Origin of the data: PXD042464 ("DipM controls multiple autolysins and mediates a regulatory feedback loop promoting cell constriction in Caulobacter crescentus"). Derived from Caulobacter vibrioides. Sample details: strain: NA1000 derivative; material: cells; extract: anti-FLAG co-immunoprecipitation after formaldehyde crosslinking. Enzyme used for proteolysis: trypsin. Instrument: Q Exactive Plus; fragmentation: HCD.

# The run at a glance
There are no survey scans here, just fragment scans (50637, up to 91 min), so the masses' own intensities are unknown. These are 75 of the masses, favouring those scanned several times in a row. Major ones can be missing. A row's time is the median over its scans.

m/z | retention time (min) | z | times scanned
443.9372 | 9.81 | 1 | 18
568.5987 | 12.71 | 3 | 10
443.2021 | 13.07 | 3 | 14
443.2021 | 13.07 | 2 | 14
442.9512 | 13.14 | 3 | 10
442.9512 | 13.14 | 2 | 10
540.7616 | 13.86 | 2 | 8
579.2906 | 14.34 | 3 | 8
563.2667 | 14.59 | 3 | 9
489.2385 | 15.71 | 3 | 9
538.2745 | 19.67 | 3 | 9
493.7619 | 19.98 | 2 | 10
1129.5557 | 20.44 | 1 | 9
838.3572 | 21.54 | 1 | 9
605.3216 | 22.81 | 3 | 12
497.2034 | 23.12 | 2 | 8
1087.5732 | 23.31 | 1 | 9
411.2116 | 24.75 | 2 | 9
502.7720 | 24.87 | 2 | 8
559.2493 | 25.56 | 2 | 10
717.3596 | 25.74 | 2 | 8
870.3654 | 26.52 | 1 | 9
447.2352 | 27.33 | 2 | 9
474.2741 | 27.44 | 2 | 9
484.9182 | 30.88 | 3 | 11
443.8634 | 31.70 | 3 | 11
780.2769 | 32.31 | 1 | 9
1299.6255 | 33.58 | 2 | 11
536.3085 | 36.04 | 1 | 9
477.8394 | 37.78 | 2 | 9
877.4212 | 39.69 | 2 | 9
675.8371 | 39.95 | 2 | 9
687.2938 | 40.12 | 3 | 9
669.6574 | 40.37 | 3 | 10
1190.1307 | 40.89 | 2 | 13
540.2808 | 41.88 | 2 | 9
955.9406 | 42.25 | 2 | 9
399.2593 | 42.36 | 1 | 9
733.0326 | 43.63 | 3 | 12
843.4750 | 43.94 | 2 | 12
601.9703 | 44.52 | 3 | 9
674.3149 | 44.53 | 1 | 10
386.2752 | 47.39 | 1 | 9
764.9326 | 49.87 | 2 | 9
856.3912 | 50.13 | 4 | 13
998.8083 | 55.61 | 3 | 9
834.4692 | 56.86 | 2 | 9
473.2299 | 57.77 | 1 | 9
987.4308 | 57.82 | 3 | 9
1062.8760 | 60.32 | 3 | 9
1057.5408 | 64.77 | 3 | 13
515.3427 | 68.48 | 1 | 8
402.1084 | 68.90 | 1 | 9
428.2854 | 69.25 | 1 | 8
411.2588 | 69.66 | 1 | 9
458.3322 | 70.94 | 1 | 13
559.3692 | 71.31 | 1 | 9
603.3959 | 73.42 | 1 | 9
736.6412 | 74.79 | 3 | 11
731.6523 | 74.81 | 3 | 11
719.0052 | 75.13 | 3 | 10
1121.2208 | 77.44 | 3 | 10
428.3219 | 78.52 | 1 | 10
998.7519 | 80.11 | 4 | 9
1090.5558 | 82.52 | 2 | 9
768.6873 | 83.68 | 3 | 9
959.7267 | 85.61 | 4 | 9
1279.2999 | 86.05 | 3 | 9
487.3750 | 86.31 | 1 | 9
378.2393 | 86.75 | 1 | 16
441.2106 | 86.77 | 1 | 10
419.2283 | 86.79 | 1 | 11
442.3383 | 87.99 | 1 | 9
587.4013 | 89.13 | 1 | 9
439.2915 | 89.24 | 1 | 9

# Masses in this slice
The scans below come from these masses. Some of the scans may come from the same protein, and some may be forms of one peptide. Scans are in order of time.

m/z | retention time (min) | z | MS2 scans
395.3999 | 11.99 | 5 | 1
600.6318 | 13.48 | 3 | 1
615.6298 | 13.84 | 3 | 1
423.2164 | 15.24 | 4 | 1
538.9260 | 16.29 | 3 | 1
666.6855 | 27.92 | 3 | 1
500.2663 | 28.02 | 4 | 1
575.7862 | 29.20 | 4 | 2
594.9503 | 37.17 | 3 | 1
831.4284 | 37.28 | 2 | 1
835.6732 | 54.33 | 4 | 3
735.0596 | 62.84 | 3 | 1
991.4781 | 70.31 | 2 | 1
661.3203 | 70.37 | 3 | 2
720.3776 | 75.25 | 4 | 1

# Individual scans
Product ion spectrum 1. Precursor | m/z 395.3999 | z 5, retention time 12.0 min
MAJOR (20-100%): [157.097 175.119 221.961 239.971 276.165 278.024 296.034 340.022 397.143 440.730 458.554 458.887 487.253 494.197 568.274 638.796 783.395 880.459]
Plausible peptides:
1. KTQEIPSGHDPSKYETR | 99%
Fragment annotation:
- y1+, 175.119
- y2+, 276.165
- y7++, 440.730
- y12+++, 458.554
- y12+++ isotope, 458.887
- b4+, 487.253
- internal PSGHD, 494.197
- y4+, 568.274
- y11++, 638.796
- y6+, 783.395
- y7+, 880.459

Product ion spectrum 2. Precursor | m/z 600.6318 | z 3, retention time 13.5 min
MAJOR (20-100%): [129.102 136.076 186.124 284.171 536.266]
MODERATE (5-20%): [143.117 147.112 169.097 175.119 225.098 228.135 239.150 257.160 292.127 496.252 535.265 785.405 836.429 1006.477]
Plausible peptides:
1. GKAFYQVGAASHSPDHK | 90%
Fragment annotation:
- y1-H2O+, 129.102
- immonium Y, 136.076
- y1+, 147.112
- b2-NH3+, 169.097
- b2+, 186.124
- internal VGA, 228.135
- b3-H2O+, 239.150
- b3+, 257.160
- y2+, 284.171
- y4+, 496.252
- y10+, 1006.477

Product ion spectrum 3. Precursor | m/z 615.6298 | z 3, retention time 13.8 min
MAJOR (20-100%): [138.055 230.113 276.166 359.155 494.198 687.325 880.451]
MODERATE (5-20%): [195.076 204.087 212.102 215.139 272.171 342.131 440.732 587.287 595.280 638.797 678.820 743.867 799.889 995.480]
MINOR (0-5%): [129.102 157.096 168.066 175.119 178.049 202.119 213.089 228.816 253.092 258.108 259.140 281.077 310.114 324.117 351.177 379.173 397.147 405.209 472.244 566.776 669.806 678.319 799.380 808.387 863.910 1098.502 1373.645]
Relative to scan 1, the neutral mass is about 128.10 Da lighter. The peaks in common include that scan's y1+, y2+, y7+, y7++ and y11++. Shifted by that mass: that scan's b4+ to 359.155 (b3+ here).
Plausible peptides:
1. TQEIPSGHDPSKYETR | 99%
Fragment annotation:
- y1+, 175.119
- a2+, 202.119
- b2-H2O+, 212.102
- b2-NH3+, 213.089
- b2+, 230.113
- internal HD, 253.092
- internal QE, 258.108
- y2-NH3+, 259.140
- y2+, 276.166
- internal GHD, 310.114
- b3-NH3+, 342.131
- b3+, 359.155
- internal PSGH, 379.173
- internal SGHD, 397.147
- y3+, 405.209
- y7++, 440.732
- b4+, 472.244
- internal PSGHD, 494.198
- y9++, 566.776
- y10++, 595.280
- y11++, 638.797
- y12-H2O++, 678.319
- y12-NH3++, 678.820
- y12++, 687.325
- y13++, 743.867
- y14-H2O++, 799.380
- y14++, 808.387
- y15-NH3++, 863.910
- y7+, 880.451
- y8+, 995.480
- y12+, 1373.645

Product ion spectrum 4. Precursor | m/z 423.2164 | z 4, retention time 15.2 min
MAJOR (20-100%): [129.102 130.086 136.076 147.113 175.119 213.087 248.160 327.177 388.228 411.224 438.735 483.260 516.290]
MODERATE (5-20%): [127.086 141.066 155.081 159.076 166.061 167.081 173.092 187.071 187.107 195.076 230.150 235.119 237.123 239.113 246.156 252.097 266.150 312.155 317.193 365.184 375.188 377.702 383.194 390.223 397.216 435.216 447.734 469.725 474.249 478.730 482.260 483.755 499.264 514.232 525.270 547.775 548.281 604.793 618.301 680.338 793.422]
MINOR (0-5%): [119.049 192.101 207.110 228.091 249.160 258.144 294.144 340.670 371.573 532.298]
Plausible peptides:
1. ADVKEHLTAENAYTK | 99%
Fragment annotation:
- y1-H2O+, 129.102
- y1-NH3+, 130.086
- immonium Y, 136.076
- y1+, 147.113
- internal TA-H2O, 155.081
- a2+, 159.076
- internal TA, 173.092
- b2+, 187.071
- y2-H2O+, 230.150
- y2+, 248.160
- a3+, 258.144
- b6++, 340.670
- y10+++, 383.194
- b7++, 397.216
- y3+, 411.224
- b8-H2O++, 438.735
- b8++, 447.734
- b9-H2O++, 474.249
- y4+, 482.260
- b9++, 483.260
- b5-H2O+, 525.270
- b10++, 547.775
- b10++ isotope, 548.281
- b11++, 604.793
- b6+, 680.338
- b7+, 793.422

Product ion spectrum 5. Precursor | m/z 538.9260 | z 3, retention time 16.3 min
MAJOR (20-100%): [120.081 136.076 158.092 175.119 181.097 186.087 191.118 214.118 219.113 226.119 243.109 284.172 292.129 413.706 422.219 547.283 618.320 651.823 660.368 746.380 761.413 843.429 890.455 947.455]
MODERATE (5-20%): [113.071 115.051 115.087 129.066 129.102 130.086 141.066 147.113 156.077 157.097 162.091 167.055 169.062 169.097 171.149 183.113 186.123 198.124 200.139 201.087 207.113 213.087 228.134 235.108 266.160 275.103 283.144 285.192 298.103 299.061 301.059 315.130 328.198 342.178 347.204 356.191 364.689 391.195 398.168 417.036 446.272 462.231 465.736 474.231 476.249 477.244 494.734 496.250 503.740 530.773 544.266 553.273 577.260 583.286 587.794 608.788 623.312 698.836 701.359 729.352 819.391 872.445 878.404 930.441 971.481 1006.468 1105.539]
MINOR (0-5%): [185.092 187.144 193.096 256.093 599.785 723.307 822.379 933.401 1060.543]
Compared with scan 2, this peptide measures about 185.12 Da lighter. Recurring here: scan 2's y1+, y2+, y4+ and y10+.
Plausible peptides:
1. AFYQVGAASHSPDHK | 99%
Fragment annotation:
- immonium F, 120.081
- y1-H2O+, 129.102
- y1-NH3+, 130.086
- immonium Y, 136.076
- y1+, 147.113
- a2+, 191.118
- b2+, 219.113
- internal VGA, 228.134
- y2-H2O+, 266.160
- y5-H2O++, 283.144
- y2+, 284.172
- internal QVGA, 356.191
- internal YQV, 391.195
- y10-H2O++, 494.734
- y4+, 496.250
- y10++, 503.740
- y11-H2O++, 544.266
- y11++, 553.273
- y5+, 583.286
- b12-H2O++, 599.785
- b12++, 608.788
- y13++, 698.836
- y8+, 878.404
- y10+, 1006.468
- y11+, 1105.539
Likely co-fragmented peptide: NAETLAETAR [z=2] - y1+ 175.119, b2+ 186.087, b3+ 315.130, y3+ 347.204, y4+ 476.249, y5+ 547.283, y6+ 660.368, y7+ 761.413, y8+ 890.455

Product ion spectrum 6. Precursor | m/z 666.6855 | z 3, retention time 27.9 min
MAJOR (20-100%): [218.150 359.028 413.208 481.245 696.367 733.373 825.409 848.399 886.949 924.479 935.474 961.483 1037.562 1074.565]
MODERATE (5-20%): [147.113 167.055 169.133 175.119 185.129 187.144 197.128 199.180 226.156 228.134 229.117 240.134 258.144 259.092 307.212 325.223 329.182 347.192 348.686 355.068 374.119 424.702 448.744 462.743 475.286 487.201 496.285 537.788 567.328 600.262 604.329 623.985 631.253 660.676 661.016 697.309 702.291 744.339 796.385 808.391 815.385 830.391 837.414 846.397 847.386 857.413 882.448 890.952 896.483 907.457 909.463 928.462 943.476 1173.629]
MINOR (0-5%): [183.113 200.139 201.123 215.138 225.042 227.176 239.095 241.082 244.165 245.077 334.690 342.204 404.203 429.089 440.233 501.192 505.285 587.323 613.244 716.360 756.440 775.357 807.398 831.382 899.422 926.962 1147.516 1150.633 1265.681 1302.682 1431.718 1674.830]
Plausible peptides:
1. KPVGGGAEEVLLDEEKEAK | 99%
Fragment annotation:
- y1+, 147.113
- internal PV-CO, 169.133
- b4-NH3++, 183.113
- internal PV, 197.128
- internal LL-CO, 199.180
- y2-H2O+, 200.139
- y2-NH3+, 201.123
- y2+, 218.150
- b2+, 226.156
- internal LL, 227.176
- internal EV, 229.117
- b6-NH3++, 240.134
- internal EE-H2O, 241.082
- internal DE, 245.077
- internal EK, 258.144
- internal EE, 259.092
- b3-H2O+, 307.212
- b3+, 325.223
- y3-H2O+, 329.182
- internal EVL, 342.204
- y3+, 347.192
- b8++, 348.686
- internal DEE, 374.119
- b9-H2O++, 404.203
- b9++, 413.208
- y7++, 424.702
- b10++, 462.743
- y4+, 475.286
- y8++, 481.245
- internal LDEE, 487.201
- b6+, 496.285
- y9++, 537.788
- b7+, 567.328
- y10++, 587.323
- y5+, 604.329
- y18+++, 623.985
- precursor-H2O+++, 660.676
- precursor-H2O+++ isotope, 661.016
- b8+, 696.367
- y12++, 716.360
- y6+, 733.373
- b9-H2O+, 807.398
- b9+, 825.409
- y7-H2O+, 830.391
- y16++, 837.414
- y7+, 848.399
- y17++, 886.949
- b17++, 890.952
- a10+, 896.483
- b10-NH3+, 907.457
- b10+, 924.479
- y18-NH3++, 926.962
- y18++, 935.474
- y8-H2O+, 943.476
- y8+, 961.483
- b11+, 1037.562
- y9+, 1074.565
- y10+, 1173.629
- b13+, 1265.681
- y11+, 1302.682
- y12+, 1431.718

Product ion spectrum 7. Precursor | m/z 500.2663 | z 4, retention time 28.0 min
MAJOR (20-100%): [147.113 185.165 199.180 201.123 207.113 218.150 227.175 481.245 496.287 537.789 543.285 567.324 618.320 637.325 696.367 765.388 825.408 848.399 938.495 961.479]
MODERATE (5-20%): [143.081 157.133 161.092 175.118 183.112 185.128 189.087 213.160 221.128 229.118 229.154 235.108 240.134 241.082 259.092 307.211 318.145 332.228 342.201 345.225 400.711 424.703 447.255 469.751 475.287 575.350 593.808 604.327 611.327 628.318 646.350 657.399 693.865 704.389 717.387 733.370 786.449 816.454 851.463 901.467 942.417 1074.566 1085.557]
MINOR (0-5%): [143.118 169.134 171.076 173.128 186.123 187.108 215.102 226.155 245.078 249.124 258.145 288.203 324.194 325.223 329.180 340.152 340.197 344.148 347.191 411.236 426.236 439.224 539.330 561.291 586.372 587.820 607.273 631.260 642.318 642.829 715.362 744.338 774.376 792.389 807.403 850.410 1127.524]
The same neutral mass as scan 6, at another charge and at about the same time. The peaks in common include scan 6's y5+, y6+, y7+, y7++, y8+, y8++, y9+ and y9++.
Plausible peptides:
1. KPVGGGAEEVLLDEEKEAK | 99%
Fragment annotation:
- y1+, 147.113
- b4-NH3++, 183.112
- y2-NH3+, 201.123
- y2+, 218.150
- b2+, 226.155
- b6-NH3++, 240.134
- b3-H2O+, 307.211
- internal EVL-H2O, 324.194
- b3+, 325.223
- y3-H2O+, 329.180
- internal EVL, 342.201
- y3+, 347.191
- y7++, 424.703
- y4+, 475.287
- y8++, 481.245
- b6+, 496.287
- y9++, 537.789
- a7+, 539.330
- b7+, 567.324
- y5+, 604.327
- b8+, 696.367
- y6-H2O+, 715.362
- y6+, 733.370
- b9-H2O+, 807.403
- b9+, 825.408
- y7+, 848.399
- y8+, 961.479
- y9+, 1074.566
Likely co-fragmented peptide: LLSTFSFEKDGKK [z=3] - b2+ 227.175, y3+ 332.228, y4+ 447.255, y5+ 575.350, y6+ 704.389, y7+ 851.463, y8+ 938.495, y9+ 1085.557

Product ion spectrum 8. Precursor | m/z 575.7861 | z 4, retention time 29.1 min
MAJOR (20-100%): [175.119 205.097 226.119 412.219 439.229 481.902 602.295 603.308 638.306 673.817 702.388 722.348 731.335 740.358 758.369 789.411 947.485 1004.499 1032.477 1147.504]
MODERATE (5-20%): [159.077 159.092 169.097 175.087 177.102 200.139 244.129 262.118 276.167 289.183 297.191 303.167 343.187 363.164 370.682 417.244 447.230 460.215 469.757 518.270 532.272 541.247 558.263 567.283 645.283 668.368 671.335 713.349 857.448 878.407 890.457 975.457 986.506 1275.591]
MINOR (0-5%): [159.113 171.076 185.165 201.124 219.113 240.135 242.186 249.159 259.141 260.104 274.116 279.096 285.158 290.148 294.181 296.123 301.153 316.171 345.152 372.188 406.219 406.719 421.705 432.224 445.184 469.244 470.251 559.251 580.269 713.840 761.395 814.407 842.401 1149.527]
Plausible peptides:
1. IKQDDASVPAKDGPFEYYTR | 99%
Fragment annotation:
- internal AS, 159.077
- internal PA, 169.097
- y1+, 175.119
- internal AK, 200.139
- b2+, 242.186
- internal KD, 244.129
- y2-NH3+, 259.141
- y2+, 276.167
- internal PAK, 297.191
- internal KDG, 301.153
- b7-H2O++, 370.682
- internal KQD, 372.188
- internal PAKD, 412.219
- y3+, 439.229
- internal PAKDG, 469.244
- y12+++, 481.902
- y4+, 602.295
- y10++, 638.306
- b6+, 671.335
- y11++, 673.817
- y12-H2O++, 713.349
- y12-NH3++, 713.840
- y12++, 722.348
- y5+, 731.335
- b7-H2O+, 740.358
- b7+, 758.369
- y15-NH3++, 842.401
- y6+, 878.407
- y7+, 975.457
- y8+, 1032.477
- y9+, 1147.504
- y10+, 1275.591
Likely co-fragmented peptide: FGGTSVADLER [z=2] - b2+ 205.097, b3+ 262.118, b4+ 363.164, y3+ 417.244, y4+ 532.272, y5+ 603.308, y7+ 789.411, y8+ 890.457, y10+ 1004.499

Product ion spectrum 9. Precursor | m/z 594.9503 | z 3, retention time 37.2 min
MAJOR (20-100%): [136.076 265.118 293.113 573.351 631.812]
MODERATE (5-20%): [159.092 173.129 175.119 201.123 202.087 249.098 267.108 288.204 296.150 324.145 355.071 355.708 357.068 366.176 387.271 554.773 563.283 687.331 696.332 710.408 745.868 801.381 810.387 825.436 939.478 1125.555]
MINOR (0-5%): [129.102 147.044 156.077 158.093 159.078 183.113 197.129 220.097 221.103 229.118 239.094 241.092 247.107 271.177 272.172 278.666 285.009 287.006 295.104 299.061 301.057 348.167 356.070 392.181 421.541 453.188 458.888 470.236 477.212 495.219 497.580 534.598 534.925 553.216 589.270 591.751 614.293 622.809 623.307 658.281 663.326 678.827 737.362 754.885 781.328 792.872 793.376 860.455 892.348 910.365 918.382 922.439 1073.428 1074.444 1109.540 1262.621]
Plausible peptides:
1. YEVEHWNDHWVIR | 99%
Fragment annotation:
- immonium Y, 136.076
- y1-NH3+, 158.093
- immonium W, 159.092
- y1+, 175.119
- internal EV-CO, 201.123
- internal EV, 229.118
- internal EH-H2O, 249.098
- a2+, 265.118
- internal EH, 267.108
- y2-NH3+, 271.177
- y4-NH3++, 278.666
- y2+, 288.204
- b2+, 293.113
- internal HW-CO, 296.150
- internal HW, 324.145
- internal VEH-H2O, 348.167
- y5++, 355.708
- internal VEH, 366.176
- y3+, 387.271
- b3+, 392.181
- internal EHW, 453.188
- internal EVEH, 495.219
- y11+++, 497.580
- internal HWND, 553.216
- y8-NH3++, 554.773
- y8++, 563.283
- y4+, 573.351
- precursor-NH3+++, 589.270
- y9-H2O++, 622.809
- y9++, 631.812
- b5+, 658.281
- y10-H2O++, 687.331
- y10++, 696.332
- y5+, 710.408
- y11++, 745.868
- y12-H2O++, 801.381
- y12++, 810.387
- y6+, 825.436
- y7+, 939.478
- b8+, 1073.428
- y8+, 1125.555
- y9+, 1262.621

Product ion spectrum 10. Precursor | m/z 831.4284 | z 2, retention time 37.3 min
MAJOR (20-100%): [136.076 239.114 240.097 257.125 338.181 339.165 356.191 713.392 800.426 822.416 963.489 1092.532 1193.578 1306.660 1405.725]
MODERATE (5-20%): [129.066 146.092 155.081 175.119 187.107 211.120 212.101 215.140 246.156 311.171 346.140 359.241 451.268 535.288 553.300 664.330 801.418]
Plausible peptides:
1. QQVLTEYSPQELAR | 99%
Fragment annotation:
- immonium Y, 136.076
- y1+, 175.119
- internal LT, 215.140
- b2-H2O+, 239.114
- b2-NH3+, 240.097
- y2+, 246.156
- b2+, 257.125
- b3-H2O+, 338.181
- b3-NH3+, 339.165
- b3+, 356.191
- y3+, 359.241
- b4-H2O+, 451.268
- b5-NH3+, 553.300
- y6+, 713.392
- y7+, 800.426
- precursor-H2O++, 822.416
- y8+, 963.489
- y9+, 1092.532
- y10+, 1193.578
- y11+, 1306.660
- y12+, 1405.725

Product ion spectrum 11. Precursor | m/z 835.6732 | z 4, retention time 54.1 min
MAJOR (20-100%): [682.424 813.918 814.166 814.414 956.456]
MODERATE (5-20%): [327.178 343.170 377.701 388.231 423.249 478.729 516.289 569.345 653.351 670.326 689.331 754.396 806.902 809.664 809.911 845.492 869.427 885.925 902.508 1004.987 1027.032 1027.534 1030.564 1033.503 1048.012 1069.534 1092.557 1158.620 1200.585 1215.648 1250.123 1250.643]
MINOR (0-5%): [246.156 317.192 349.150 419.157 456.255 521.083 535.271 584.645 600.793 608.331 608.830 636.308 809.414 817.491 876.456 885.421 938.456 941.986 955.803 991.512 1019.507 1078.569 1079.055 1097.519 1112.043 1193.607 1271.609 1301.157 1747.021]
Plausible peptides: unidentified

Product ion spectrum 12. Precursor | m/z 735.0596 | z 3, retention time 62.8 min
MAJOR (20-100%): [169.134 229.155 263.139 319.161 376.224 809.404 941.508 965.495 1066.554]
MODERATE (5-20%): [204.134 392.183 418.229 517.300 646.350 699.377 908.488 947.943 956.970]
Plausible peptides:
1. LKDGWVELPVTGVYEVVDGK | 99%
Fragment annotation:
- y2+, 204.134
- internal VY, 263.139
- y3+, 319.161
- internal VYE, 392.183
- y4+, 418.229
- y5+, 517.300
- b6+, 699.377
- y7+, 809.404
- b8+, 941.508
- y9+, 965.495
- y10+, 1066.554

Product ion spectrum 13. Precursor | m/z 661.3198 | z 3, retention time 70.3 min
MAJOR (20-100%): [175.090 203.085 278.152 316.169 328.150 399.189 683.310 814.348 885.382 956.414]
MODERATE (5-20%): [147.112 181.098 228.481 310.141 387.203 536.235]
Plausible peptides:
1. AMLAPTEALQAAMFEEMK | 99%
Fragment annotation:
- y1+, 147.112
- a2+, 175.090
- b2+, 203.085
- y2+, 278.152
- internal PTE-H2O, 310.141
- b3+, 316.169
- internal PTE, 328.150
- b4+, 387.203
- internal APTE, 399.189
- y4+, 536.235
- y5+, 683.310
- y6+, 814.348
- y7+, 885.382
- y8+, 956.414

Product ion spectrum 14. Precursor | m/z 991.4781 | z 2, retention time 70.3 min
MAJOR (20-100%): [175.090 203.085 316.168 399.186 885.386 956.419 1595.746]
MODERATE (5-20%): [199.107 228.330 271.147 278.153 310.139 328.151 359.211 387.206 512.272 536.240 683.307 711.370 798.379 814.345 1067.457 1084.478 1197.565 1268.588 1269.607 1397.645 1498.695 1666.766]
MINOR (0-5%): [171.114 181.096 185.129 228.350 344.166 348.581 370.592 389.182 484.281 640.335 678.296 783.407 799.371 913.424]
The same neutral mass as scan 13, at another charge and at about the same time. Shared peaks include scan 13's b3+, b4+, y2+, y4+, y5+, y6+, y7+ and y8+.
Plausible peptides:
1. AMLAPTEALQAAMFEEMK | 99%
Fragment annotation:
- internal PT-CO, 171.114
- a2+, 175.090
- internal PT-H2O, 181.096
- internal LA, 185.129
- internal PT, 199.107
- b2+, 203.085
- y2+, 278.153
- internal PTE-H2O, 310.139
- b3+, 316.168
- internal PTE, 328.151
- a4+, 359.211
- b4+, 387.206
- y3-H2O+, 389.182
- internal APTE, 399.186
- internal PTEAL, 512.272
- y4+, 536.240
- y5+, 683.307
- y14++, 798.379
- y6+, 814.345
- y7+, 885.386
- y8+, 956.419
- y9-NH3+, 1067.457
- y9+, 1084.478
- y10+, 1197.565
- y11+, 1268.588
- y12+, 1397.645
- y13+, 1498.695
- y14+, 1595.746
- y15+, 1666.766

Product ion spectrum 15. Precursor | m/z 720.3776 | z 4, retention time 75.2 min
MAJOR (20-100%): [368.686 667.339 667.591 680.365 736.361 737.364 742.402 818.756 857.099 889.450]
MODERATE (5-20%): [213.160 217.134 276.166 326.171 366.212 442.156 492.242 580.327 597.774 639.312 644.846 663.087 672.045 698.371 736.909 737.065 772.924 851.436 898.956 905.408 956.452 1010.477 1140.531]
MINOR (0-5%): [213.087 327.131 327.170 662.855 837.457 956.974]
Plausible peptides:
1. LVPDNDPDRLAEALAELISDRETAVR | 90%
Fragment annotation:
- b2+, 213.160
- internal PDN, 327.131
- y6++, 366.212
- internal PDND, 442.156
- y10++, 580.327
- y11++, 644.846
- y24++++, 667.339
- y24++++ isotope, 667.591
- y12++, 680.365
- y13++, 736.909
- y20+++, 742.402
- y22+++, 818.756
- y23+++, 857.099
- y24+++, 889.450

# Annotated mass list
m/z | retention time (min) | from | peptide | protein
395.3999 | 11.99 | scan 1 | KTQEIPSGHDPSKYETR | ptrB
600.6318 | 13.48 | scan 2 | GKAFYQVGAASHSPDHK | ptrB
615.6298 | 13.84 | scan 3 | TQEIPSGHDPSKYETR | ptrB
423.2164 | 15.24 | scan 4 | ADVKEHLTAENAYTK | ptrB
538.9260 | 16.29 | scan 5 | AFYQVGAASHSPDHK | ptrB
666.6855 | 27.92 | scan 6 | KPVGGGAEEVLLDEEKEAK | ptrB
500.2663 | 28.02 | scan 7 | KPVGGGAEEVLLDEEKEAK | ptrB
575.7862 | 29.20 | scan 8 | IKQDDASVPAKDGPFEYYTR | ptrB
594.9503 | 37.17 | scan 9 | YEVEHWNDHWVIR | ptrB
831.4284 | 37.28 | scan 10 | QQVLTEYSPQELAR | Glycosyltransferase (A0A0H3CEG8)
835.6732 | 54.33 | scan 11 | not assigned | -
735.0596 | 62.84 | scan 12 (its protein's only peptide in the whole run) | LKDGWVELPVTGVYEVVDGK | Limonene-1,2-epoxide hydrolase (A0A0H3CC86) (rests on one peptide)
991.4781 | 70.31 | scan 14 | AMLAPTEALQAAMFEEMK | ptrB
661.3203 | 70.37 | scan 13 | AMLAPTEALQAAMFEEMK | ptrB
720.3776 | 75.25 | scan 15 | LVPDNDPDRLAEALAELISDRETAVR | Glycosyltransferase (A0A0H3CEG8)

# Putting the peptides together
- Scans 1, 2, 3, 4, 5, 6, 7, 8, 9, 13 and 14: 9 peptides of Protease II PtrB (ptrB, A0A0H3C724). These scans cover residues 81-113, 116-135, 148-183, 316-328 and 447-463 of its 730 residues.
- Scans 10 and 15: 2 peptides of Glycosyltransferase (CCNA_03277, A0A0H3CEG8). These scans cover residues 291-316 and 323-336 of its 349 residues.